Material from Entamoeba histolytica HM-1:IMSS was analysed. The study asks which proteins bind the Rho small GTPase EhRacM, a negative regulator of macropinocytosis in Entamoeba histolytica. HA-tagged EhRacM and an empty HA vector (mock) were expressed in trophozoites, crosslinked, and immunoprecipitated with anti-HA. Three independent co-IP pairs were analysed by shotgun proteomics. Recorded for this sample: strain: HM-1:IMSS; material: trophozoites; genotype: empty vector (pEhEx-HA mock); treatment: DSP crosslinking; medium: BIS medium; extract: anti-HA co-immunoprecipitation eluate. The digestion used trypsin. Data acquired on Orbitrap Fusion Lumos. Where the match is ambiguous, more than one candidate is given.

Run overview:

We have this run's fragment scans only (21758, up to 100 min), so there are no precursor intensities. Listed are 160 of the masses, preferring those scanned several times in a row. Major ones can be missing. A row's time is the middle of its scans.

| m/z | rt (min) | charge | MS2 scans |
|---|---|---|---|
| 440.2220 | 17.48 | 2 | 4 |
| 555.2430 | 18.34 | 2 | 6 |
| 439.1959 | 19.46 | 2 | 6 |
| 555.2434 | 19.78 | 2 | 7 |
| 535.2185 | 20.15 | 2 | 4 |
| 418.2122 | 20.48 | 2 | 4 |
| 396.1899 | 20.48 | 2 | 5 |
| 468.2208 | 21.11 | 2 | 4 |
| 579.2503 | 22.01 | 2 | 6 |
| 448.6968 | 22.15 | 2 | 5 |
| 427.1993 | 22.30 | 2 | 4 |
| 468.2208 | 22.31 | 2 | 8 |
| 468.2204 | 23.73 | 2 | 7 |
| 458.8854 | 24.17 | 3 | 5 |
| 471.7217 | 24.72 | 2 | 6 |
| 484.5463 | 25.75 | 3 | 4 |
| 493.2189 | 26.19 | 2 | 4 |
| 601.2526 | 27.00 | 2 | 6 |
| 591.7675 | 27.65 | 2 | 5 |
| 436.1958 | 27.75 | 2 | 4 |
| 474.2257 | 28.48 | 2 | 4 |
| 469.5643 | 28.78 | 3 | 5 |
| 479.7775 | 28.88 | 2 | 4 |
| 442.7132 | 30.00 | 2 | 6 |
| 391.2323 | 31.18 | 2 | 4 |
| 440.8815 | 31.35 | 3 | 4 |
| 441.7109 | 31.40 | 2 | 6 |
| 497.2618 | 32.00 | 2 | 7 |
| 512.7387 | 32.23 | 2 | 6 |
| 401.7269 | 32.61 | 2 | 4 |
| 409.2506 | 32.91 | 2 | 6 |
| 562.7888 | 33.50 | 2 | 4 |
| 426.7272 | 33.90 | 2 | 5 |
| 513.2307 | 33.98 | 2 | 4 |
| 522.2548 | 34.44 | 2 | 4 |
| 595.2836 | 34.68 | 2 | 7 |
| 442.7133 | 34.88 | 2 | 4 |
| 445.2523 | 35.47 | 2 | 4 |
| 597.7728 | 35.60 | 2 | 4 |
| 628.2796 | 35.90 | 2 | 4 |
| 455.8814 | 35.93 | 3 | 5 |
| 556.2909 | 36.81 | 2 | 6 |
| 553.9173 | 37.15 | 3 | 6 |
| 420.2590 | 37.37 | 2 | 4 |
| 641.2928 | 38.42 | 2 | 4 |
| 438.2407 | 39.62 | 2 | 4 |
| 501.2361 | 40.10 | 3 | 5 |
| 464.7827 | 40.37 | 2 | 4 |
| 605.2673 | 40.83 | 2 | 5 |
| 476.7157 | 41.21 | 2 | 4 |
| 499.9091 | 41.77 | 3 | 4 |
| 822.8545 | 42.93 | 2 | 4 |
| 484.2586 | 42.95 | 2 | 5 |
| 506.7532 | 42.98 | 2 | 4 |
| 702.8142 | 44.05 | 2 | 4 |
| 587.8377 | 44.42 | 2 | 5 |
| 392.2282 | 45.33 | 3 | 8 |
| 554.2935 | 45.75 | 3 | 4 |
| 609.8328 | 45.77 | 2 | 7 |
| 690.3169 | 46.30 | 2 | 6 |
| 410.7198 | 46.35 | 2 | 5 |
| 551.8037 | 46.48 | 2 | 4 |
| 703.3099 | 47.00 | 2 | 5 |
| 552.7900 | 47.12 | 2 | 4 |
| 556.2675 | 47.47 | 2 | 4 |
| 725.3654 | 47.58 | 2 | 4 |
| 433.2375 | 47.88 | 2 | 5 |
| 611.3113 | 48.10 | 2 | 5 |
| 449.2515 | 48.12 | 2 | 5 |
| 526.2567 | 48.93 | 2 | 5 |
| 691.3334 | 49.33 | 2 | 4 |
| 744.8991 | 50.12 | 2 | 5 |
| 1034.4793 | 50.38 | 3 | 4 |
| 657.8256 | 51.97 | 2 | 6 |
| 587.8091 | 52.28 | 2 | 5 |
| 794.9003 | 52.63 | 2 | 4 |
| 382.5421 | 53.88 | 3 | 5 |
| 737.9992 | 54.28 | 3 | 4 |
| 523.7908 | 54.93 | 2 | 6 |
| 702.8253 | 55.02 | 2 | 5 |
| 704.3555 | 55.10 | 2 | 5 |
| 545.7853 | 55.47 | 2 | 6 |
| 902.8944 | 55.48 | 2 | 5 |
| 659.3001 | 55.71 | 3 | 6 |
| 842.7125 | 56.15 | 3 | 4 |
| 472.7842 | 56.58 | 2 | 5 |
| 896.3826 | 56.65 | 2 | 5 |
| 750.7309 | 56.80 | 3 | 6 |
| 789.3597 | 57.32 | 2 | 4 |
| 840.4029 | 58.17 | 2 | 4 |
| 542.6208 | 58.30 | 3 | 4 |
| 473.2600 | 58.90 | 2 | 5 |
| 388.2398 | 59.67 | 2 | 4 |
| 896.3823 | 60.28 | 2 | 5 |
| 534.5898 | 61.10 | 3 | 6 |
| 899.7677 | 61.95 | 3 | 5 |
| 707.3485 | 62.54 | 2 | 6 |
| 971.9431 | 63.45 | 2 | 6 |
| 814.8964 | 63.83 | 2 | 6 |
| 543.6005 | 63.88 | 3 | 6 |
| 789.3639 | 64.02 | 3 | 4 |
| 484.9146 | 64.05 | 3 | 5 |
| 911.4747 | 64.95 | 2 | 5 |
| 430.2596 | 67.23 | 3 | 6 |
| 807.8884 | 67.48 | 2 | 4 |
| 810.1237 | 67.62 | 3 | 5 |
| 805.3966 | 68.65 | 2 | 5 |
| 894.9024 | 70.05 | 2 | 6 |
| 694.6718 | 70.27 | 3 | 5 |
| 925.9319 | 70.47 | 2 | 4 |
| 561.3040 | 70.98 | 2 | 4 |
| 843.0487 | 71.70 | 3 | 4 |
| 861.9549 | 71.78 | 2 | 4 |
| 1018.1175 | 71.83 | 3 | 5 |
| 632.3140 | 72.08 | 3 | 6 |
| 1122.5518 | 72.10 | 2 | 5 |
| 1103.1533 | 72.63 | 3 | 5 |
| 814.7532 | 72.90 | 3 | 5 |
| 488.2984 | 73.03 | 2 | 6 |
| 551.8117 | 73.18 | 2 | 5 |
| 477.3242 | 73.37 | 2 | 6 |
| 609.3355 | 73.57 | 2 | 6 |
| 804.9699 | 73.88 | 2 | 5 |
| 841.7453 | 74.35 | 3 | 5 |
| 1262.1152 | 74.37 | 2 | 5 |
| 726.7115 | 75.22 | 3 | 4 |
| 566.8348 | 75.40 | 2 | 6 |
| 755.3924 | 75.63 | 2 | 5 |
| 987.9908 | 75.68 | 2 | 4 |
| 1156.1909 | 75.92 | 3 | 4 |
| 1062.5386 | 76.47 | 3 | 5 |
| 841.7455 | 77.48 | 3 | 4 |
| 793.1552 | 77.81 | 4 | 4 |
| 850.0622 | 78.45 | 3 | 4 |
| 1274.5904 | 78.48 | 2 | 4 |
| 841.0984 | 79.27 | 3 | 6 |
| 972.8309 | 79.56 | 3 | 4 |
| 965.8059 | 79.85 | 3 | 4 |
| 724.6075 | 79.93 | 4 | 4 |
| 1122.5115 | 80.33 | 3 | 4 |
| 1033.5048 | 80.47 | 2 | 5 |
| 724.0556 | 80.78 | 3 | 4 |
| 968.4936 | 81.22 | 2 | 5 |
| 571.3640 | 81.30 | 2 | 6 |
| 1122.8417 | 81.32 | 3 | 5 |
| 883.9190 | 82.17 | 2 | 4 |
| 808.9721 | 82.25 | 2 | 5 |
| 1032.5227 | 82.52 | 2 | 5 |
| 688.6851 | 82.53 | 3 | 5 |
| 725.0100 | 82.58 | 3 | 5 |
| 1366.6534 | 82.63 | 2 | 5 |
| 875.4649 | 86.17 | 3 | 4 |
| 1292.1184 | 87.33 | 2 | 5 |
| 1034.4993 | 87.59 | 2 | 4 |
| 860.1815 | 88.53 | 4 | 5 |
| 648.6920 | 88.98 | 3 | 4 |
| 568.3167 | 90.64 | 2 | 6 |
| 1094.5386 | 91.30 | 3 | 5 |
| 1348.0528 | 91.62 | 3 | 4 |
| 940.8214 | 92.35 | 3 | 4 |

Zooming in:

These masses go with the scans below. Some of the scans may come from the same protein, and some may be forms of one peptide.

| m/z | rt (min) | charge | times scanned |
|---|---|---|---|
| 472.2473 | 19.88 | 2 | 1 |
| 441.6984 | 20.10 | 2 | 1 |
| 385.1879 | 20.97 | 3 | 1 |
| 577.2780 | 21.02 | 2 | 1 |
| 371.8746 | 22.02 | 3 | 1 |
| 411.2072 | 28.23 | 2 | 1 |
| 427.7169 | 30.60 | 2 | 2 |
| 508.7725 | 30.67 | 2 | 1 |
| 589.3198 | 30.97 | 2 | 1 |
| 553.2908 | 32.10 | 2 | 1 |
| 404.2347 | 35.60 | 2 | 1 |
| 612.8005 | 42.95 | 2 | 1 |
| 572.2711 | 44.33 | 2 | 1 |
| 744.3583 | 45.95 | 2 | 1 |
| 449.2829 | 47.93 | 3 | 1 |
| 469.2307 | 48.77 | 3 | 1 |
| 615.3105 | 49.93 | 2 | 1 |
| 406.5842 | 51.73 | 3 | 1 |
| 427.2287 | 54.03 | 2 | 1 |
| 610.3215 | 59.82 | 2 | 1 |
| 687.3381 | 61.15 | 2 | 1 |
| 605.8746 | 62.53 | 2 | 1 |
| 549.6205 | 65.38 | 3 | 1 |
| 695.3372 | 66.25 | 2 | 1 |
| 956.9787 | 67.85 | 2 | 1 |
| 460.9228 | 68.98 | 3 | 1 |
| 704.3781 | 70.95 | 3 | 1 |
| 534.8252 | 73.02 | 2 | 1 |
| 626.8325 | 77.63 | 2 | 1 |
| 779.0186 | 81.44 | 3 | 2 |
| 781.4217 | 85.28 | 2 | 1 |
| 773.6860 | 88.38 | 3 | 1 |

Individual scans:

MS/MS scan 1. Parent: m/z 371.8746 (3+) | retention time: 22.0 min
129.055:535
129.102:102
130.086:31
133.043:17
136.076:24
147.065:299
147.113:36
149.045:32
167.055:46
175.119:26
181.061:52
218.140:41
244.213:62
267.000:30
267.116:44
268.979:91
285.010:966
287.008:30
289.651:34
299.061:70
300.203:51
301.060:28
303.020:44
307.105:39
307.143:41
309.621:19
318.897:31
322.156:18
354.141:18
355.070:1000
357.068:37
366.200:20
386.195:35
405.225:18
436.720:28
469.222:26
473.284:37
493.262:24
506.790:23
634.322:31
Possible sequences:
1. KITHDVIC(cam)K (confidence 90%)
Source protein: DnaJ family protein (EHI_151260, C4LSG9)
Peak labels:
m/z 129.102: y1-H2O
m/z 307.143: y2
m/z 147.113: y1
m/z 386.195: y6²⁺
m/z 289.651: b5-NH3²⁺
m/z 130.086: y1-NH3
m/z 634.322: y5
m/z 436.720: y7²⁺
m/z 493.262: y8²⁺
m/z 366.200: precursor-NH3³⁺
m/z 133.043: imm(C(cam))

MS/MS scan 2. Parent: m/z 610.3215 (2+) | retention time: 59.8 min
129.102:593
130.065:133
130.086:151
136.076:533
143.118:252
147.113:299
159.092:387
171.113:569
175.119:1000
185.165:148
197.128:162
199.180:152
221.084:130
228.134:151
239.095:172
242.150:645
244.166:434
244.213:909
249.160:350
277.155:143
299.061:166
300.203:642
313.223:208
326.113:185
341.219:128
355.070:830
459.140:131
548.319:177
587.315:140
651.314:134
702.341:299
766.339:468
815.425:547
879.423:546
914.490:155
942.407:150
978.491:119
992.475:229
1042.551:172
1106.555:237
Possible sequences:
1. LGAVLDM(ox)ITDR (confidence 99%)
Source protein: CDP-diacylglycerol--inositol 3-phosphatidyltransferase (EHI_069630, C4LWQ0)
Peak labels:
m/z 175.119: y1
m/z 242.150: b3
m/z 171.113: b2
m/z 815.425: y7-CH4SO
m/z 879.423: y7
m/z 766.339: y6
m/z 702.341: y6-CH4SO
m/z 143.118: a2
m/z 1106.555: y10
m/z 313.223: a4
m/z 1042.551: y10-CH4SO
m/z 914.490: y8-CH4SO
m/z 228.134: internal GAV
m/z 587.315: y5-CH4SO
m/z 651.314: y5
m/z 341.219: b4
m/z 978.491: y8

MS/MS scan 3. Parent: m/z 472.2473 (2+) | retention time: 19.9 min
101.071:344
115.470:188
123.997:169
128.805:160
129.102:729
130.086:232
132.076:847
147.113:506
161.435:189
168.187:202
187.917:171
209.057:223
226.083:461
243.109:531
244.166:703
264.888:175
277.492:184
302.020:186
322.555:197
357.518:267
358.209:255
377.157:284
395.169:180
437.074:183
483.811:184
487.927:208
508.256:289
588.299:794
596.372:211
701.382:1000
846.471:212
Possible sequences:
1. NQITENPK (confidence 99%)
Source protein: Heat shock protein 70 family (EHI_001950, C4M5K9)
Peak labels:
m/z 701.382: y6
m/z 588.299: y5
m/z 129.102: y1-H2O
m/z 244.166: y2
m/z 243.109: b2
m/z 147.113: y1
m/z 226.083: b2-NH3
m/z 101.071: imm(Q)
m/z 358.209: y3
m/z 130.086: y1-NH3

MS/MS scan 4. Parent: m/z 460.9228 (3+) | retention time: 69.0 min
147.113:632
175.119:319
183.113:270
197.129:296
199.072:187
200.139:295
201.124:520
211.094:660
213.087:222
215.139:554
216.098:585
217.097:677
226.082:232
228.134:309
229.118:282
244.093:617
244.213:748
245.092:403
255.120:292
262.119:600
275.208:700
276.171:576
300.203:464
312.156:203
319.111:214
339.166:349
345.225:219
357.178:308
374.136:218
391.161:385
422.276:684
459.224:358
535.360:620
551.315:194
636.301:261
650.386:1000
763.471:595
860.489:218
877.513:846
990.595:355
Possible sequences:
1. FNELNLDLFKK (confidence 99%)
Source protein: Heat shock protein 70 family (EHI_001950, C4M5K9)
Peak labels:
m/z 650.386: y5
m/z 877.513: y7
m/z 275.208: y2
m/z 422.276: y3
m/z 147.113: y1
m/z 535.360: y4
m/z 244.093: internal NE
m/z 262.119: b2
m/z 763.471: y6
m/z 216.098: internal NE-CO
m/z 276.171: internal FK
m/z 201.124: internal LD-CO
m/z 245.092: b2-NH3
m/z 391.161: b3
m/z 990.595: y8
m/z 339.166: internal NEL-H2O
m/z 228.134: internal LN
m/z 357.178: internal NEL
m/z 200.139: internal LN-CO
m/z 229.118: internal LD
m/z 226.082: internal NE-H2O
m/z 860.489: y7-NH3
m/z 374.136: b3-NH3
m/z 551.315: y9-H2O²⁺

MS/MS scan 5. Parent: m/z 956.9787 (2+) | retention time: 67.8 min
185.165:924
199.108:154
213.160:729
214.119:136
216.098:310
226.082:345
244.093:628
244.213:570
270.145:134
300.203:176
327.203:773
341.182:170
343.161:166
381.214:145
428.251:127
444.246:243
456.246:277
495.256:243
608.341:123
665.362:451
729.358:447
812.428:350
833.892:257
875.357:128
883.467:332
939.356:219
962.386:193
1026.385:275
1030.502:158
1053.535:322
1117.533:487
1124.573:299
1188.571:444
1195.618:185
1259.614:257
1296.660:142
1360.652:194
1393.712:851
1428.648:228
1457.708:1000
Possible sequences:
1. IVNEPTAASM(ox)AFGLNSFK (confidence 99%)
Source protein: Heat shock protein 70 family (EHI_001950, C4M5K9)
Peak labels:
m/z 1457.708: y14
m/z 185.165: a2
m/z 1393.712: y14-CH4SO
m/z 327.203: b3
m/z 213.160: b2
m/z 244.093: internal NE
m/z 1117.533: y10
m/z 665.362: y6
m/z 729.358: y14²⁺
m/z 1188.571: y11
m/z 812.428: y7
m/z 226.082: internal NE-H2O
m/z 1053.535: y10-CH4SO
m/z 216.098: internal NE-CO
m/z 1124.573: y11-CH4SO
m/z 456.246: b4
m/z 1259.614: y12
m/z 495.256: y4
m/z 1360.652: y13
m/z 1195.618: y12-CH4SO
m/z 341.182: internal PTAA
m/z 343.161: internal VNE
m/z 199.108: internal PT
m/z 381.214: y3
m/z 1296.660: y13-CH4SO
m/z 214.119: internal VN
m/z 270.145: internal PTA
m/z 428.251: a4
m/z 608.341: y5

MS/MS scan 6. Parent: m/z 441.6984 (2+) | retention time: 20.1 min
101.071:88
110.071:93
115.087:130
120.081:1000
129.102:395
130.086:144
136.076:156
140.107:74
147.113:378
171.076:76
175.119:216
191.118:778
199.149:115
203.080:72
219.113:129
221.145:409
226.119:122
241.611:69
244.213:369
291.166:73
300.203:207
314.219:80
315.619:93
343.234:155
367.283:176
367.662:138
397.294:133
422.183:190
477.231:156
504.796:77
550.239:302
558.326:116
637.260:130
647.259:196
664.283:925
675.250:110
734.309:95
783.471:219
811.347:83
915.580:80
Possible sequences:
1. AFNQC(cam)SR (confidence 99%)
Source protein: CDP-diacylglycerol--inositol 3-phosphatidyltransferase (EHI_069630, C4LWQ0)
Peak labels:
m/z 120.081: imm(F)
m/z 664.283: y5
m/z 191.118: a2
m/z 550.239: y4
m/z 175.119: y1
m/z 647.259: y5-NH3
m/z 422.183: y3
m/z 219.113: b2
m/z 101.071: imm(Q)
m/z 811.347: y6

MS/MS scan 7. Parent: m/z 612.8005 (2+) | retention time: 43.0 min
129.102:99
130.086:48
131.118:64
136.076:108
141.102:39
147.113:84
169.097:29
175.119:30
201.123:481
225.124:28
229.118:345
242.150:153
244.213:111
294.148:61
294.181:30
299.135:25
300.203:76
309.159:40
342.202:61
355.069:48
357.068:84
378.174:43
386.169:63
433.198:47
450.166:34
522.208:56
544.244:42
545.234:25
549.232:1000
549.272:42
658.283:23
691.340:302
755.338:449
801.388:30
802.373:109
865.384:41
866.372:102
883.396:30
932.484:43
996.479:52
Possible sequences:
1. DIIQPNSYM(ox)K (confidence 99%)
Source protein: DnaJ family protein (EHI_151260, C4LSG9)
Peak labels:
m/z 201.123: a2
m/z 755.338: y6
m/z 229.118: b2
m/z 691.340: y6-CH4SO
m/z 242.150: internal IQ
m/z 136.076: imm(Y)
m/z 866.372: y7-NH3
m/z 129.102: y1-H2O
m/z 147.113: y1
m/z 294.148: y2
m/z 342.202: b3
m/z 996.479: y8
m/z 130.086: y1-NH3
m/z 433.198: y7-H2O²⁺
m/z 378.174: y6²⁺
m/z 932.484: y8-CH4SO
m/z 544.244: y4
m/z 865.384: y7-H2O
m/z 883.396: y7
m/z 299.135: internal PNS
m/z 658.283: y5

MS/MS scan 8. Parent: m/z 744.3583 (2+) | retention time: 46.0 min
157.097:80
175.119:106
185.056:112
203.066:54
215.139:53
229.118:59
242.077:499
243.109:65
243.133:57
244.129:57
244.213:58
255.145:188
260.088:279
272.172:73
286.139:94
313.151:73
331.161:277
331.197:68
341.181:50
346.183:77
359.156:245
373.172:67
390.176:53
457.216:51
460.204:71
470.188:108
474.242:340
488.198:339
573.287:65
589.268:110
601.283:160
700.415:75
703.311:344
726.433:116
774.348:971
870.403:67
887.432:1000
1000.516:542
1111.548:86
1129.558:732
Possible sequences:
1. DSGVEIIANDQGNR (confidence 99%)
Source protein: Heat shock protein 70 family (EHI_001950, C4M5K9)
Peak labels:
m/z 887.432: y8
m/z 774.348: y7
m/z 1129.558: y10
m/z 1000.516: y9
m/z 242.077: b3-H2O
m/z 703.311: y6
m/z 474.242: y4
m/z 488.198: b5
m/z 260.088: b3
m/z 331.161: a4
m/z 359.156: b4
m/z 601.283: b6
m/z 185.056: b2-H2O
m/z 589.268: y5
m/z 470.188: b5-H2O
m/z 175.119: y1
m/z 286.139: internal GVE
m/z 1111.548: y10-H2O
m/z 157.097: internal GV
m/z 346.183: y3
m/z 460.204: a5
m/z 373.172: internal SGVE
m/z 870.403: y8-NH3
m/z 573.287: a6
m/z 229.118: internal VE
m/z 243.133: internal EI
m/z 244.129: internal SGV
m/z 203.066: b2
m/z 215.139: internal EI-CO
m/z 457.216: y4-NH3

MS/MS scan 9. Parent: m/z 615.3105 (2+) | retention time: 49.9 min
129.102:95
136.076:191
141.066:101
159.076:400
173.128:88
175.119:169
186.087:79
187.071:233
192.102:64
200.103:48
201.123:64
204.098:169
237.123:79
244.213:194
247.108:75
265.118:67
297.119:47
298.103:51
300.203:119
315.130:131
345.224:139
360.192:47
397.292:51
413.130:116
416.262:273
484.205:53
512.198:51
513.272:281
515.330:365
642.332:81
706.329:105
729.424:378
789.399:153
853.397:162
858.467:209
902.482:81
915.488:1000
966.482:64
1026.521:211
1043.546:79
Possible sequences:
1. EEQNQIIPMK (confidence 35%)
2. KMRHANMWR (confidence 10%)
Different peptides fit this precursor.
Source protein: Serine/threonine-protein phosphatase (EHI_112860, C4M9M5), if the peptide is right
Peak labels, taking the likeliest candidate:
m/z 729.424: y6
m/z 129.102: y1-H2O

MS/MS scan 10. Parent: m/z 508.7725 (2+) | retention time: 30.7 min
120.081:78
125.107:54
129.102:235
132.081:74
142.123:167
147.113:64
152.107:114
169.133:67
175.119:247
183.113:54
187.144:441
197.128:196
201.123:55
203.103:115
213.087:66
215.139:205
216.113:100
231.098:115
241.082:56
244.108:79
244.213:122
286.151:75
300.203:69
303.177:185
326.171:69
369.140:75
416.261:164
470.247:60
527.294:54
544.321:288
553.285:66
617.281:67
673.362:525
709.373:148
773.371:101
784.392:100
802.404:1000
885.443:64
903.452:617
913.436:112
Possible sequences:
1. LTEEQIQR (confidence 99%)
Source protein: Heat shock protein 70 family (EHI_001950, C4M5K9)
Peak labels:
m/z 802.404: y6
m/z 903.452: y7
m/z 673.362: y5
m/z 187.144: a2
m/z 544.321: y4
m/z 175.119: y1
m/z 215.139: b2
m/z 197.128: b2-H2O
m/z 303.177: y2
m/z 416.261: y3
m/z 231.098: internal TE
m/z 203.103: internal TE-CO
m/z 784.392: y6-H2O
m/z 286.151: y2-NH3
m/z 326.171: b3-H2O
m/z 213.087: internal TE-H2O
m/z 885.443: y7-H2O
m/z 527.294: y4-NH3

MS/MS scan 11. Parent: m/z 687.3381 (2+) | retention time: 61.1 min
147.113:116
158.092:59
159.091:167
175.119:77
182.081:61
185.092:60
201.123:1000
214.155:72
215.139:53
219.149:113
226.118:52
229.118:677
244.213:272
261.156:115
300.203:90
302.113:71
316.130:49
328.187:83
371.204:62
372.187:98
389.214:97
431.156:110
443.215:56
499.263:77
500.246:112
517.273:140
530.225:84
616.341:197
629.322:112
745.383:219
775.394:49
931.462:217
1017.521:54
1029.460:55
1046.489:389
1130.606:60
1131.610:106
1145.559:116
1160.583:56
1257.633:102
Possible sequences:
1. DLVDWEVQQNK (confidence 99%)
Source protein: CDP-diacylglycerol--inositol 3-phosphatidyltransferase (EHI_069630, C4LWQ0)
Peak labels:
m/z 201.123: a2
m/z 229.118: b2
m/z 1046.489: y8
m/z 745.383: y6
m/z 931.462: y7
m/z 616.341: y5
m/z 159.091: imm(W)
m/z 517.273: y4
m/z 147.113: y1
m/z 1145.559: y9
m/z 261.156: y2
m/z 500.246: y4-NH3
m/z 431.156: internal DWE
m/z 372.187: y3-NH3
m/z 389.214: y3
m/z 530.225: internal VDWE
m/z 328.187: b3
m/z 499.263: y4-H2O
m/z 302.113: internal DW
m/z 371.204: y3-H2O
m/z 443.215: b4
m/z 1029.460: y8-NH3
m/z 316.130: internal WE

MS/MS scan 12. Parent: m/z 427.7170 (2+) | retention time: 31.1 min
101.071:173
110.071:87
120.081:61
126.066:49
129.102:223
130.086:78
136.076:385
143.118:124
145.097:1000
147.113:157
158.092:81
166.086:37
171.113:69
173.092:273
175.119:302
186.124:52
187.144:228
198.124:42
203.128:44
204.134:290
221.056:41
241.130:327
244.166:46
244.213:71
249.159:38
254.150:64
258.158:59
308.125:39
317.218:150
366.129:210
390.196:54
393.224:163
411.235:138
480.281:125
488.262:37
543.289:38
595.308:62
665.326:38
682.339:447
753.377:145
Possible sequences:
1. TASDYLGK (confidence 99%)
Source protein: Heat shock protein 70 family (EHI_001950, C4M5K9)
Peak labels:
m/z 145.097: a2
m/z 682.339: y6
m/z 136.076: imm(Y)
m/z 204.134: y2
m/z 173.092: b2
m/z 129.102: y1-H2O
m/z 366.129: internal SDY
m/z 147.113: y1
m/z 317.218: y3
m/z 753.377: y7
m/z 480.281: y4
m/z 143.118: internal LG-CO
m/z 130.086: y1-NH3
m/z 171.113: internal LG
m/z 595.308: y5
m/z 186.124: y2-H2O

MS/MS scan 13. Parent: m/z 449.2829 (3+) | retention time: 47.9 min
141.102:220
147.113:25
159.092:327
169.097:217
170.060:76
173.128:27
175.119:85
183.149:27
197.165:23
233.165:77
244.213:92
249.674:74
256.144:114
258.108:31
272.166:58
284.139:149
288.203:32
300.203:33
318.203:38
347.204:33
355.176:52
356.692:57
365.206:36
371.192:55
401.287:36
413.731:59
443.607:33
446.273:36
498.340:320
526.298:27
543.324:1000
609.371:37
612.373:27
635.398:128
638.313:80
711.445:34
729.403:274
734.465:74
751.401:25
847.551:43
Possible sequences:
1. KLEQIVHPILR (confidence 99%)
Source protein: Heat shock protein 70 family (EHI_001950, C4M5K9)
Peak labels:
m/z 498.340: y4
m/z 635.398: y5
m/z 175.119: y1
m/z 249.674: y4²⁺
m/z 734.465: y6
m/z 371.192: internal LEQ
m/z 847.551: y7
m/z 318.203: y5²⁺
m/z 609.371: y10²⁺
m/z 401.287: y3
m/z 711.445: b6
m/z 443.607: precursor-NH3³⁺
m/z 288.203: y2
m/z 612.373: b5
Likely interfering peptide: APWPVTAR (2+), giving b2 169.097, y3 347.204, b3 355.176, y4 446.273, y5 543.324, y6 729.403

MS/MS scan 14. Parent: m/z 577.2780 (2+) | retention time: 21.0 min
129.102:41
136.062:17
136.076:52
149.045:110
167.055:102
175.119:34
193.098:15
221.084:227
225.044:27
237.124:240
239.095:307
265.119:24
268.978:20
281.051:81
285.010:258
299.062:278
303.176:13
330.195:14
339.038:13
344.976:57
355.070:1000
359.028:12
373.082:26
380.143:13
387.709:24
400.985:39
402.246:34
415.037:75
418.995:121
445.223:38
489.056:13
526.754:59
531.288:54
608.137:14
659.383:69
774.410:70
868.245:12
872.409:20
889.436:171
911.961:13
Possible sequences:
1. TYDDKEVQR (confidence 99%)
Source protein: Heat shock protein 70 family (EHI_001950, C4M5K9)
Peak labels:
m/z 237.124: a2
m/z 889.436: y7
m/z 774.410: y6
m/z 659.383: y5
m/z 526.754: y8²⁺
m/z 531.288: y4
m/z 136.076: imm(Y)
m/z 445.223: y7²⁺
m/z 402.246: y3
m/z 175.119: y1
m/z 265.119: b2
m/z 387.709: y6²⁺
m/z 872.409: y7-NH3
m/z 330.195: y5²⁺
m/z 303.176: y2
m/z 380.143: b3

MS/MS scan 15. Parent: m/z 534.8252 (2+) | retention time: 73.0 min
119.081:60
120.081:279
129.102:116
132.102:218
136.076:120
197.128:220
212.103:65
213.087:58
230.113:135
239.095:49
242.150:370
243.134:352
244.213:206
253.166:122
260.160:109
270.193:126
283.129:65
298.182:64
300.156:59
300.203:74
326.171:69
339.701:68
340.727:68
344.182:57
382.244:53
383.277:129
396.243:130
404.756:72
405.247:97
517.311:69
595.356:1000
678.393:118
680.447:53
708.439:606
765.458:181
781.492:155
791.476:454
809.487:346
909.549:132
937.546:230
Possible sequences:
1. IRIPDLTQI (confidence 99%)
Source protein: Tetratricopeptide repeat protein (EHI_151200, C4LSG4)
Peak labels:
m/z 595.356: b5
m/z 708.439: b6
m/z 791.476: b7-H2O
m/z 242.150: y2-H2O
m/z 243.134: y2-NH3
m/z 809.487: b7
m/z 937.546: b8
m/z 132.102: y1
m/z 781.492: a7
m/z 230.113: internal TQ
m/z 909.549: a8
m/z 396.243: b7-H2O²⁺
m/z 383.277: b3
m/z 270.193: b2
m/z 253.166: b2-NH3
m/z 260.160: y2
m/z 405.247: b7²⁺
m/z 326.171: internal IPD
m/z 212.103: internal TQ-H2O
m/z 298.182: b5²⁺
m/z 213.087: internal PD
m/z 344.182: y3-NH3
m/z 680.447: a6

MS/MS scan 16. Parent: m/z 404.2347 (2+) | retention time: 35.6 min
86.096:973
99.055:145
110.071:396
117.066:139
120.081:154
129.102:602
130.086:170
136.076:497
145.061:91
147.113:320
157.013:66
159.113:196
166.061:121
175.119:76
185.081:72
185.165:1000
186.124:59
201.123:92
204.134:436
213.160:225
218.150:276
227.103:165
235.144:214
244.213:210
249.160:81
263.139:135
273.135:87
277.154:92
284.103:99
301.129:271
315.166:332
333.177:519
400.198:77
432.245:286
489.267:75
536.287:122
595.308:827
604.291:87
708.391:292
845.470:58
Possible sequences:
1. VLYVEGK (confidence 99%)
Source protein: DnaJ family protein (EHI_151260, C4LSG9)
Peak labels:
m/z 185.165: a2
m/z 86.096: imm(L/I)
m/z 595.308: y5
m/z 129.102: y1-H2O
m/z 333.177: y3
m/z 136.076: imm(Y)
m/z 204.134: y2
m/z 315.166: y3-H2O
m/z 147.113: y1
m/z 708.391: y6
m/z 432.245: y4
m/z 213.160: b2
m/z 235.144: internal YV-CO
m/z 130.086: y1-NH3
m/z 263.139: internal YV
m/z 277.154: internal LY
m/z 249.160: internal LY-CO
m/z 186.124: y2-H2O

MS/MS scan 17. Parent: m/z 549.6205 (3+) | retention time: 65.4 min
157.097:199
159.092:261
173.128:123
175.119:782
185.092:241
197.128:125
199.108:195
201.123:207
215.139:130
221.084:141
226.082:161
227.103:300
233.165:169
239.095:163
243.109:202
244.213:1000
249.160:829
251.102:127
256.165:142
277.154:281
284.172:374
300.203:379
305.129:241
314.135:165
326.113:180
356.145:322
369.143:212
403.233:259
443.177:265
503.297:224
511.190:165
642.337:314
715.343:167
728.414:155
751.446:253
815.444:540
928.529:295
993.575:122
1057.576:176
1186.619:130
Possible sequences:
1. IYSPEEISAM(ox)IIHK (confidence 99%)
Source protein: Heat shock protein 70 family (EHI_001950, C4M5K9)
Peak labels:
m/z 249.160: a2
m/z 815.444: y7
m/z 284.172: y2
m/z 356.145: internal PEE
m/z 642.337: y11²⁺
m/z 928.529: y8
m/z 277.154: b2
m/z 443.177: internal SPEE
m/z 751.446: y7-CH4SO
m/z 1057.576: y9
m/z 314.135: internal SPE
m/z 728.414: y6
m/z 1186.619: y10
m/z 993.575: y9-CH4SO

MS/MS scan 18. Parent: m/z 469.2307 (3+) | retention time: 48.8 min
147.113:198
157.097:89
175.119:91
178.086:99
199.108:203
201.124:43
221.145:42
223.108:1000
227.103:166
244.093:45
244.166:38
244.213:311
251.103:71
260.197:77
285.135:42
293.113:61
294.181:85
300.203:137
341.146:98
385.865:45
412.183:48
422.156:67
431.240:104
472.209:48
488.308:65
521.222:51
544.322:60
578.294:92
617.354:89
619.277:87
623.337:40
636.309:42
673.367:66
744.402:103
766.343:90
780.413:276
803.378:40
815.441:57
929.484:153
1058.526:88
Possible sequences:
1. SYPENAAELHFK (confidence 99%)
Source protein: Tetratricopeptide repeat protein (EHI_151200, C4LSG4)
Peak labels:
m/z 223.108: a2
m/z 199.108: internal PE-CO
m/z 147.113: y1
m/z 227.103: internal PE
m/z 929.484: y8
m/z 431.240: y3
m/z 744.402: y6
m/z 341.146: internal PEN
m/z 578.294: y10²⁺
m/z 1058.526: y9
m/z 294.181: y2
m/z 251.103: b2
m/z 673.367: y5
m/z 544.322: y4
m/z 815.441: y7
m/z 412.183: internal PENA
m/z 385.865: y10³⁺
m/z 244.093: internal EN
m/z 285.135: internal HF

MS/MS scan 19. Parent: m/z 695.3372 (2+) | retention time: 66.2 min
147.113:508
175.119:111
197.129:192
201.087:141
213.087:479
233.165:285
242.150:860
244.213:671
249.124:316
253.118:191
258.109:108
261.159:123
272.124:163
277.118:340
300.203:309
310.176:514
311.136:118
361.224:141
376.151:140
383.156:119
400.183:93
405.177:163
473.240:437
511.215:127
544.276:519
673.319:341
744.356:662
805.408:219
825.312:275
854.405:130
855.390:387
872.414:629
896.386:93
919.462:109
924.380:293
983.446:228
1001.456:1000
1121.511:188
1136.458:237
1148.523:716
Possible sequences:
1. AGLFEQAEAYYK (confidence 99%)
Source protein: Tetratricopeptide repeat protein (EHI_151200, C4LSG4)
Peak labels:
m/z 1001.456: y8
m/z 242.150: b3
m/z 1148.523: y9
m/z 744.356: y6
m/z 872.414: y7
m/z 544.276: y4
m/z 310.176: y2
m/z 147.113: y1
m/z 473.240: y3
m/z 855.390: y7-NH3
m/z 673.319: y5
m/z 277.118: internal FE
m/z 249.124: internal FE-CO
m/z 233.165: internal LF-CO
m/z 983.446: y8-H2O
m/z 405.177: internal FEQ
m/z 272.124: internal AEA
m/z 201.087: internal AE
m/z 854.405: y7-H2O
m/z 261.159: internal LF
m/z 258.109: internal EQ
m/z 400.183: internal QAEA

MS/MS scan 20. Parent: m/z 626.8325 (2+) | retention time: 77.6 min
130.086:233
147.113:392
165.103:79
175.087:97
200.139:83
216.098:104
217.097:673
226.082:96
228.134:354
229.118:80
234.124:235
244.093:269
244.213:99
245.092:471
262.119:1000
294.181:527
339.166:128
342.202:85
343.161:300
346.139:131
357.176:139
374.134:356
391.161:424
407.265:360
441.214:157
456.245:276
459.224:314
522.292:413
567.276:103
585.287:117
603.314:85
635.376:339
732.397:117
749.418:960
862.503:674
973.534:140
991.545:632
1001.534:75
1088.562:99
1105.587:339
Relative to scan 4, the neutral mass is about 128.10 Da lighter. The peaks in common include scan 4's b2, b3 and y1. Shifted by that mass: that scan's y3 to 294.181 (y2 here), y4 to 407.265 (y3 here), y5 to 522.292 (y4 here), y6 to 635.376 (y5 here), y7 to 749.418 (y6 here).
Possible sequences:
1. FNELNLDLFK (confidence 99%)
Source protein: Heat shock protein 70 family (EHI_001950, C4M5K9)
Peak labels:
m/z 262.119: b2
m/z 749.418: y6
m/z 862.503: y7
m/z 991.545: y8
m/z 294.181: y2
m/z 245.092: b2-NH3
m/z 391.161: b3
m/z 522.292: y4
m/z 147.113: y1
m/z 407.265: y3
m/z 374.134: b3-NH3
m/z 228.134: internal LN
m/z 1105.587: y9
m/z 635.376: y5
m/z 343.161: internal NLD
m/z 456.245: internal LNLD
m/z 244.093: internal NE
m/z 234.124: a2
m/z 130.086: y1-NH3
m/z 973.534: y8-H2O
m/z 357.176: internal NEL
m/z 339.166: internal NEL-H2O
m/z 732.397: y6-NH3
m/z 216.098: internal NE-CO
m/z 226.082: internal NE-H2O
m/z 342.202: internal LDL
m/z 200.139: internal LN-CO
m/z 229.118: internal LD

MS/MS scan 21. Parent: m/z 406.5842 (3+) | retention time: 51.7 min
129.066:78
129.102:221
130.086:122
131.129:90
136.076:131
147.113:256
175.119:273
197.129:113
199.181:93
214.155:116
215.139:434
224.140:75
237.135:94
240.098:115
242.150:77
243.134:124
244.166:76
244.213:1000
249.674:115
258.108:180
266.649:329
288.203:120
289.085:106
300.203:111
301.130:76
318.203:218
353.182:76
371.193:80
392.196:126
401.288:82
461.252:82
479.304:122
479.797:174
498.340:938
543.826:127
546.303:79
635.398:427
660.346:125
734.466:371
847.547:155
Against scan 13, this peptide measures about 128.10 Da lighter. Shared peaks include scan 13's y2, y3, y4, y4²⁺, y5, y5²⁺, y6 and y7.
Possible sequences:
1. LEQIVHPILR (confidence 99%)
Source protein: Heat shock protein 70 family (EHI_001950, C4M5K9)
Peak labels:
m/z 498.340: y4
m/z 215.139: a2
m/z 635.398: y5
m/z 734.466: y6
m/z 175.119: y1
m/z 318.203: y5²⁺
m/z 258.108: internal EQ
m/z 479.797: y8-NH3²⁺
m/z 847.547: y7
m/z 543.826: y9-H2O²⁺
m/z 243.134: b2
m/z 288.203: y2
m/z 214.155: internal QI-CO
m/z 249.674: y4²⁺
m/z 240.098: internal EQ-H2O
m/z 237.135: internal VH
m/z 401.288: y3
m/z 371.193: b3
m/z 242.150: internal QI
m/z 353.182: b3-H2O

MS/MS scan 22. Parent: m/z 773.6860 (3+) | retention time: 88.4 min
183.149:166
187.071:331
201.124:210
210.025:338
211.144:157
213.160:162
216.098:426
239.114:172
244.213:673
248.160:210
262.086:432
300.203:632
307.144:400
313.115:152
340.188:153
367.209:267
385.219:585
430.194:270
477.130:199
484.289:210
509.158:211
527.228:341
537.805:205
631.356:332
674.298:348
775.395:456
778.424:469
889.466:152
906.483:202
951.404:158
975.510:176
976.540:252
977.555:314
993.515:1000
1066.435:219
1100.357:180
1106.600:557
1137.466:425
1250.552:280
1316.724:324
Possible sequences:
1. GGM(ox)SQFDMDDILSQFFVHTK (confidence 95%)
2. GGMSQFDM(ox)DDILSQFFVHTK (confidence 5%)
Too few site-determining ions to place the modification firmly.
Source protein: DnaJ family protein (EHI_151260, C4LSG9)
Peak labels, taking the likeliest candidate:
m/z 993.515: y8
m/z 385.219: y3
m/z 1106.600: y9
m/z 778.424: y6
m/z 262.086: b3
m/z 631.356: y5
m/z 367.209: y3-H2O
m/z 248.160: y2
m/z 484.289: y4
m/z 906.483: y7
m/z 477.130: internal DMDD
m/z 1100.357: b10
m/z 975.510: y8-H2O

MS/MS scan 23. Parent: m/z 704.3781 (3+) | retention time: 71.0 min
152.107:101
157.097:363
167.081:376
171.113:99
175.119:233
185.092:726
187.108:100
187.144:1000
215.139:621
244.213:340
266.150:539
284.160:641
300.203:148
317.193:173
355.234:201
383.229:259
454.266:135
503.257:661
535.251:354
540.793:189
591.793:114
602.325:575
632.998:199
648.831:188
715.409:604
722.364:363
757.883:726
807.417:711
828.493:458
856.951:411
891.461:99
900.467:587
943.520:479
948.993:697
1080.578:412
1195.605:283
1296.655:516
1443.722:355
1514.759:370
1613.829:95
Possible sequences:
1. ITPSVVAFTDHDILVGEAAR (confidence 99%)
Source protein: Heat shock protein 70 family (EHI_001950, C4M5K9)
Peak labels:
m/z 187.144: a2
m/z 185.092: internal PS
m/z 757.883: y14²⁺
m/z 807.417: y15²⁺
m/z 948.993: y18²⁺
m/z 503.257: y5
m/z 284.160: internal PSV
m/z 215.139: b2
m/z 715.409: y7
m/z 900.467: y17²⁺
m/z 602.325: y6
m/z 266.150: internal PSV-H2O
m/z 1296.655: y12
m/z 943.520: y9
m/z 828.493: y8
m/z 1080.578: y10
m/z 856.951: y16²⁺
m/z 167.081: internal PS-H2O
m/z 1514.759: y14
m/z 157.097: internal VG
m/z 722.364: y13²⁺
m/z 1443.722: y13
m/z 1195.605: y11
m/z 383.229: internal PSVV
m/z 175.119: y1
m/z 632.998: y18³⁺
m/z 540.793: y10²⁺
m/z 648.831: y12²⁺
m/z 317.193: y3
m/z 454.266: internal PSVVA
m/z 187.108: internal SV
m/z 891.461: y17-H2O²⁺
m/z 171.113: internal VA
m/z 1613.829: y15

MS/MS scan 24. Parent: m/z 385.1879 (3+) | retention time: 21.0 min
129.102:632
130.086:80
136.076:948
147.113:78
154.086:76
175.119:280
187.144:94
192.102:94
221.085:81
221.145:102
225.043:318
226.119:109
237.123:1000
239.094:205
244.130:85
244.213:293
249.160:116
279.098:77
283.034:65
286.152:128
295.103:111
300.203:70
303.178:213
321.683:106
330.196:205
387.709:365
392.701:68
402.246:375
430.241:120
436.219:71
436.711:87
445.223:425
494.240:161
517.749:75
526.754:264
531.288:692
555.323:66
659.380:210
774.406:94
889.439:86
Same neutral mass as scan 14, in a different charge state and at about the same time. Recurring here: that scan's y4, y5, y5²⁺, y6, y6²⁺, y7, y7²⁺ and y8²⁺.
Possible sequences:
1. TYDDKEVQR (confidence 99%)
Source protein: Heat shock protein 70 family (EHI_001950, C4M5K9)
Peak labels:
m/z 237.123: a2
m/z 136.076: imm(Y)
m/z 531.288: y4
m/z 445.223: y7²⁺
m/z 402.246: y3
m/z 387.709: y6²⁺
m/z 175.119: y1
m/z 526.754: y8²⁺
m/z 303.178: y2
m/z 659.380: y5
m/z 330.196: y5²⁺
m/z 286.152: y2-NH3
m/z 321.683: y5-NH3²⁺
m/z 774.406: y6
m/z 436.711: y7-NH3²⁺
m/z 889.439: y7
m/z 244.130: internal DK
m/z 279.098: internal YD
m/z 517.749: y8-H2O²⁺
m/z 436.219: y7-H2O²⁺

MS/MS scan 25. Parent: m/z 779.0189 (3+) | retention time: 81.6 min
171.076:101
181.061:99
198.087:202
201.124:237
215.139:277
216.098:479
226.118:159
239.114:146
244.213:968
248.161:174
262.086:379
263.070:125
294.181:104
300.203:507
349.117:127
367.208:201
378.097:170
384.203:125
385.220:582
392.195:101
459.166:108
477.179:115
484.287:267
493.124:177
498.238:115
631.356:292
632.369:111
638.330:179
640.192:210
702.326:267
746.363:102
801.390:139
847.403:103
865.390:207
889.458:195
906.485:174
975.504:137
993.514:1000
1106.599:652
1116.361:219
Against scan 22, this peptide measures about 16.00 Da heavier. Recurring here: that scan's b3, y2, y3, y4, y5, y7, y8 and y9. Shifted by that mass: that scan's b10 to 1116.361.
Possible sequences:
1. GGM(ox)SQFDM(ox)DDILSQFFVHTK (confidence 99%)
Source protein: DnaJ family protein (EHI_151260, C4LSG9)
Peak labels:
m/z 993.514: y8
m/z 1106.599: y9
m/z 385.220: y3
m/z 216.098: internal SQ
m/z 262.086: b3
m/z 631.356: y5
m/z 484.287: y4
m/z 201.124: internal LS
m/z 1116.361: b10
m/z 198.087: b3-CH4SO
m/z 367.208: y3-H2O
m/z 889.458: y7-NH3
m/z 493.124: internal DM(ox)DD
m/z 248.161: y2
m/z 906.485: y7
m/z 378.097: internal DM(ox)D
m/z 239.114: internal HT
m/z 975.504: y8-H2O
m/z 349.117: b4
m/z 384.203: internal FVH
m/z 263.070: internal DM(ox)
m/z 477.179: b5
m/z 459.166: b5-H2O
m/z 847.403: y14-H2O²⁺

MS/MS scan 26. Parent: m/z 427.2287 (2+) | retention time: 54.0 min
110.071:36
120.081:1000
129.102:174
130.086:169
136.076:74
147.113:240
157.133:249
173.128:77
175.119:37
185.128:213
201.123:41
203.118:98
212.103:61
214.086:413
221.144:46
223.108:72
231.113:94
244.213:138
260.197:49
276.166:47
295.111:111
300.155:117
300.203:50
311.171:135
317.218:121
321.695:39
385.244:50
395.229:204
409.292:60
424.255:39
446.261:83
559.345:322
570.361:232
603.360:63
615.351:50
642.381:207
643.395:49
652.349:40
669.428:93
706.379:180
Possible sequences:
1. FM(ox)LEGIK (confidence 99%)
Source protein: Heat shock protein 70 family (EHI_001950, C4M5K9)
Peak labels:
m/z 120.081: imm(F)
m/z 559.345: y5
m/z 147.113: y1
m/z 642.381: y6-CH4SO
m/z 395.229: precursor-CH4SO²⁺
m/z 706.379: y6
m/z 129.102: y1-H2O
m/z 130.086: y1-NH3
m/z 317.218: y3
m/z 300.155: internal LEG
m/z 295.111: b2
m/z 231.113: b2-CH4SO
m/z 446.261: y4
m/z 260.197: y2

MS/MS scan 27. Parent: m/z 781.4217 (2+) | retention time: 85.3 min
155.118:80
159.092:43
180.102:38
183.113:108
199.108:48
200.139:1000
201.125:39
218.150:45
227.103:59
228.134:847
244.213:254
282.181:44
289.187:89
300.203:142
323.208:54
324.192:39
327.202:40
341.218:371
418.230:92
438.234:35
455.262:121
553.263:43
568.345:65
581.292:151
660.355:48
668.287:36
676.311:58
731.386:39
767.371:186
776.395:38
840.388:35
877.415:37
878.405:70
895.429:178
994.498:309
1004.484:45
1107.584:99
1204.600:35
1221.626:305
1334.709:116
Possible sequences:
1. NLINIVQWYEAAK (confidence 99%)
Source protein: CDP-diacylglycerol--inositol 3-phosphatidyltransferase (EHI_069630, C4LWQ0)
Peak labels:
m/z 200.139: a2
m/z 228.134: b2
m/z 341.218: b3
m/z 994.498: y8
m/z 1221.626: y10
m/z 767.371: y6
m/z 895.429: y7
m/z 581.292: y5
m/z 455.262: b4
m/z 1334.709: y11
m/z 1107.584: y9
m/z 418.230: y4
m/z 289.187: y3
m/z 878.405: y7-NH3
m/z 568.345: b5
m/z 323.208: b3-H2O
m/z 218.150: y2
m/z 159.092: imm(W)
m/z 327.202: internal NIV
m/z 324.192: b3-NH3
m/z 201.125: y2-NH3
m/z 877.415: y7-H2O
m/z 438.234: b4-NH3
m/z 1204.600: y10-NH3

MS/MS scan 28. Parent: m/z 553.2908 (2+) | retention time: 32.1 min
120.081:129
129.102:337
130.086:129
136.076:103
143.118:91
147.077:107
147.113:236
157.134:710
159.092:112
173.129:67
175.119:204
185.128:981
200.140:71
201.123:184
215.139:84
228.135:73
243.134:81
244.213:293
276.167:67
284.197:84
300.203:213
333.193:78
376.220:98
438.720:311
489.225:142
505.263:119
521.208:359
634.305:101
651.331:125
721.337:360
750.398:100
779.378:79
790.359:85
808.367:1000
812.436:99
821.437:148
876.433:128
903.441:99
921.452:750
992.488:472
Possible sequences:
1. IALSSEEQTK (confidence 99%)
Source protein: Heat shock protein 70 family (EHI_001950, C4M5K9)
Peak labels:
m/z 808.367: y7
m/z 185.128: b2
m/z 921.452: y8
m/z 157.134: a2
m/z 992.488: y9
m/z 721.337: y6
m/z 129.102: y1-H2O
m/z 147.113: y1
m/z 201.123: internal LS
m/z 130.086: y1-NH3
m/z 505.263: y4
m/z 634.305: y5
m/z 903.441: y8-H2O
m/z 376.220: y3
m/z 790.359: y7-H2O
m/z 173.129: internal LS-CO
Likely interfering peptide: GLIAVSSSDKK (2+), giving b3 284.197, y6 651.331, y7 750.398, y8 821.437

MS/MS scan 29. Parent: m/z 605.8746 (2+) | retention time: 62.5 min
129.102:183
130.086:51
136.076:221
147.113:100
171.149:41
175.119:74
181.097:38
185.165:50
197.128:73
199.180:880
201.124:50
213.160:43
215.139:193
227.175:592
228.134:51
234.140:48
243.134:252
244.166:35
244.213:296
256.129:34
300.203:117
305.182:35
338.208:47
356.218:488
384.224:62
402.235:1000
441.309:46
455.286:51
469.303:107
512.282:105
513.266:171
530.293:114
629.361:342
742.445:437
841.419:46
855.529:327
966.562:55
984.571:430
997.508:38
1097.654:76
Possible sequences:
1. ILEIIVQPGTK (confidence 99%)
Source protein: DnaJ family protein (EHI_151260, C4LSG9)
Peak labels:
m/z 402.235: y4
m/z 199.180: a2
m/z 227.175: b2
m/z 356.218: b3
m/z 742.445: y7
m/z 984.571: y9
m/z 629.361: y6
m/z 855.529: y8
m/z 243.134: internal LE
m/z 215.139: internal LE-CO
m/z 129.102: y1-H2O
m/z 513.266: y5-NH3
m/z 530.293: y5
m/z 469.303: b4
m/z 512.282: y5-H2O
m/z 147.113: y1
m/z 1097.654: y10
m/z 384.224: y4-H2O
m/z 966.562: y9-H2O
m/z 228.134: internal VQ
m/z 130.086: y1-NH3
m/z 455.286: internal EIIV
m/z 185.165: internal IV-CO
m/z 338.208: b3-H2O
m/z 441.309: a4
m/z 213.160: internal IV
m/z 305.182: y3
m/z 256.129: internal PGT

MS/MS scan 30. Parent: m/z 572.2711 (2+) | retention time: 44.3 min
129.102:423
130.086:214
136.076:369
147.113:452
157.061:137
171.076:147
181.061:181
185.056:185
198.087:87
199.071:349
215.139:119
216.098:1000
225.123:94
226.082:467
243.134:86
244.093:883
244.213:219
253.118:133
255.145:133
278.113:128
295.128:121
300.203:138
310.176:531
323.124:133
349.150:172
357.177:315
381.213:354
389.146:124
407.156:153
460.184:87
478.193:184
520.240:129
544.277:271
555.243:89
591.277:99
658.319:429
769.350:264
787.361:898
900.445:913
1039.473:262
Possible sequences:
1. NELENYAYK (confidence 99%)
Source protein: Heat shock protein 70 family (EHI_001950, C4M5K9)
Peak labels:
m/z 216.098: a2
m/z 900.445: y7
m/z 787.361: y6
m/z 244.093: b2
m/z 310.176: y2
m/z 226.082: b2-H2O
m/z 147.113: y1
m/z 658.319: y5
m/z 129.102: y1-H2O
m/z 136.076: imm(Y)
m/z 381.213: y3
m/z 357.177: b3
m/z 544.277: y4
m/z 769.350: y6-H2O
m/z 130.086: y1-NH3
m/z 478.193: internal ENYA
m/z 349.150: internal NYA
m/z 407.156: internal ENY
m/z 520.240: internal LENY
m/z 278.113: internal NY
m/z 389.146: internal ENY-H2O
m/z 215.139: internal EL-CO
m/z 225.123: internal EL-H2O
m/z 243.134: internal EL

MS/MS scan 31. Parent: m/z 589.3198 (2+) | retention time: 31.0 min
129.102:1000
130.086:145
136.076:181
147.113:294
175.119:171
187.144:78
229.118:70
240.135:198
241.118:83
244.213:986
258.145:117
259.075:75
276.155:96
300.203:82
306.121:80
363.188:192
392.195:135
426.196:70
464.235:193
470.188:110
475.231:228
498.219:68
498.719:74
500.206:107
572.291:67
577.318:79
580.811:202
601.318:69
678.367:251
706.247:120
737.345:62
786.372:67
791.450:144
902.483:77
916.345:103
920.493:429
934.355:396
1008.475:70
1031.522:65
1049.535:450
Possible sequences:
1. KEEITITSEK (confidence 99%)
Source protein: Heat shock protein 70 family (EHI_001950, C4M5K9)
Peak labels:
m/z 129.102: y1-H2O
m/z 1049.535: y9
m/z 920.493: y8
m/z 147.113: y1
m/z 678.367: y6
m/z 580.811: precursor-NH3²⁺
m/z 240.135: b2-H2O
m/z 464.235: y4
m/z 363.188: y3
m/z 130.086: y1-NH3
m/z 791.450: y7
m/z 258.145: b2
m/z 276.155: y2
m/z 241.118: b2-NH3
m/z 577.318: y5
m/z 902.483: b8
m/z 601.318: b5
m/z 1031.522: b9

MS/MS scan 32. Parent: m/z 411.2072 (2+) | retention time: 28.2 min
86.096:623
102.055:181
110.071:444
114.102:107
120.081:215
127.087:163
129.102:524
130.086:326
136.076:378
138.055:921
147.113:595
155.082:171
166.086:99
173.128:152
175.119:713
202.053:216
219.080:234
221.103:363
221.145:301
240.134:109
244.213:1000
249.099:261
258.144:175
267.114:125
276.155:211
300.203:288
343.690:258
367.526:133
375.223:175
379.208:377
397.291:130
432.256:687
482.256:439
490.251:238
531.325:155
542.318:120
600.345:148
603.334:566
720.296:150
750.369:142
Possible sequences:
1. AM(ox)LDVEK (confidence 99%)
Source protein: Tetratricopeptide repeat protein (EHI_151200, C4LSG4)
Peak labels:
m/z 86.096: imm(L/I)
m/z 147.113: y1
m/z 603.334: y5
m/z 129.102: y1-H2O
m/z 379.208: precursor-CH4SO²⁺
m/z 130.086: y1-NH3
m/z 490.251: y4
m/z 219.080: b2
m/z 276.155: y2
m/z 102.055: imm(E)
m/z 258.144: y2-H2O
m/z 375.223: y3
m/z 155.082: b2-CH4SO
m/z 750.369: y6

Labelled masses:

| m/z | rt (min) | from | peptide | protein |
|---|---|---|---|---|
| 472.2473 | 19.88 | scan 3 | NQITENPK | Heat shock protein 70 family (C4M5K9) |
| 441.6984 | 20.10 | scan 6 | AFNQC(cam)SR | CDP-diacylglycerol--inositol 3-phosphatidyltransferase (C4LWQ0) |
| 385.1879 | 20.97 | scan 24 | TYDDKEVQR | Heat shock protein 70 family (C4M5K9) |
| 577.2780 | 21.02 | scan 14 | TYDDKEVQR | Heat shock protein 70 family (C4M5K9) |
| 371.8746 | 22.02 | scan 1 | KITHDVIC(cam)K | DnaJ family protein (C4LSG9) |
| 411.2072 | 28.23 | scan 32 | AM(ox)LDVEK | Tetratricopeptide repeat protein (C4LSG4) |
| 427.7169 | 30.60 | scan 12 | TASDYLGK | Heat shock protein 70 family (C4M5K9) |
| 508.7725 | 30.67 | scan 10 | LTEEQIQR | Heat shock protein 70 family (C4M5K9) |
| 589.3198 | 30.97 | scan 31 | KEEITITSEK | Heat shock protein 70 family (C4M5K9) |
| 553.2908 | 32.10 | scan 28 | IALSSEEQTK | Heat shock protein 70 family (C4M5K9) |
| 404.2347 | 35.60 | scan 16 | VLYVEGK | DnaJ family protein (C4LSG9) |
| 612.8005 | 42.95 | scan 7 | DIIQPNSYM(ox)K | DnaJ family protein (C4LSG9) |
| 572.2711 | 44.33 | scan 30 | NELENYAYK | Heat shock protein 70 family (C4M5K9) |
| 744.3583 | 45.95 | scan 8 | DSGVEIIANDQGNR | Heat shock protein 70 family (C4M5K9) |
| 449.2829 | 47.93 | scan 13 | KLEQIVHPILR | Heat shock protein 70 family (C4M5K9) |
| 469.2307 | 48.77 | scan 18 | SYPENAAELHFK | Tetratricopeptide repeat protein (C4LSG4) |
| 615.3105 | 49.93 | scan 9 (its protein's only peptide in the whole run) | EEQNQIIPMK (only a guess) | Serine/threonine-protein phosphatase (C4M9M5), if the peptide is right (rests on one peptide) |
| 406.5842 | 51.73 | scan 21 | LEQIVHPILR | Heat shock protein 70 family (C4M5K9) |
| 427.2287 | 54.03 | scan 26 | FM(ox)LEGIK | Heat shock protein 70 family (C4M5K9) |
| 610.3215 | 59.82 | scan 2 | LGAVLDM(ox)ITDR | CDP-diacylglycerol--inositol 3-phosphatidyltransferase (C4LWQ0) |
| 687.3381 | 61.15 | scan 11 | DLVDWEVQQNK | CDP-diacylglycerol--inositol 3-phosphatidyltransferase (C4LWQ0) |
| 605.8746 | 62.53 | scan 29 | ILEIIVQPGTK | DnaJ family protein (C4LSG9) |
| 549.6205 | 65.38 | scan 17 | IYSPEEISAM(ox)IIHK | Heat shock protein 70 family (C4M5K9) |
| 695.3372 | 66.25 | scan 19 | AGLFEQAEAYYK | Tetratricopeptide repeat protein (C4LSG4) |
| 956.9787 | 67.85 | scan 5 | IVNEPTAASM(ox)AFGLNSFK | Heat shock protein 70 family (C4M5K9) |
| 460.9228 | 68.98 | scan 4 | FNELNLDLFKK | Heat shock protein 70 family (C4M5K9) |
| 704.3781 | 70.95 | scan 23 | ITPSVVAFTDHDILVGEAAR | Heat shock protein 70 family (C4M5K9) |
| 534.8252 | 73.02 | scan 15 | IRIPDLTQI | Tetratricopeptide repeat protein (C4LSG4) |
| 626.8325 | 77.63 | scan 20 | FNELNLDLFK | Heat shock protein 70 family (C4M5K9) |
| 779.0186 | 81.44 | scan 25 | GGM(ox)SQFDM(ox)DDILSQFFVHTK | DnaJ family protein (C4LSG9) |
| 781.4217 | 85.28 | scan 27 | NLINIVQWYEAAK | CDP-diacylglycerol--inositol 3-phosphatidyltransferase (C4LWQ0) |
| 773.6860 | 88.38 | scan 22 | GGM(ox)SQFDMDDILSQFFVHTK (site uncertain) | DnaJ family protein (C4LSG9) |

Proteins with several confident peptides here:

- Scans 1, 7, 16, 22, 25 and 29: 5 peptides of DnaJ family protein (EHI_151260, C4LSG9). These scans cover residues 78-97, 128-136, 208-218 and 285-301 of its 400 residues.
- Scans 2, 6, 11 and 27: 4 peptides of CDP-diacylglycerol--inositol 3-phosphatidyltransferase (EHI_069630, C4LWQ0). These scans cover residues 54-71 and 189-212 of its 214 residues.
- Scans 3, 4, 5, 8, 10, 12, 13, 14, 17, 20, 21, 23, 24, 26, 28, 30 and 31: 16 peptides of Heat shock protein 70 family (EHI_001950, C4M5K9). These scans cover residues 37-78, 91-99, 127-140, 144-151, 186-203, 285-294, 315-325, 470-476, 509-518, 521-528, 551-559 and 610-620 of its 660 residues.
- Scans 15, 18, 19 and 32: 4 peptides of Tetratricopeptide repeat protein (EHI_151200, C4LSG4). These scans cover residues 134-145, 151-162, 382-388 and 432-440 of its 440 residues.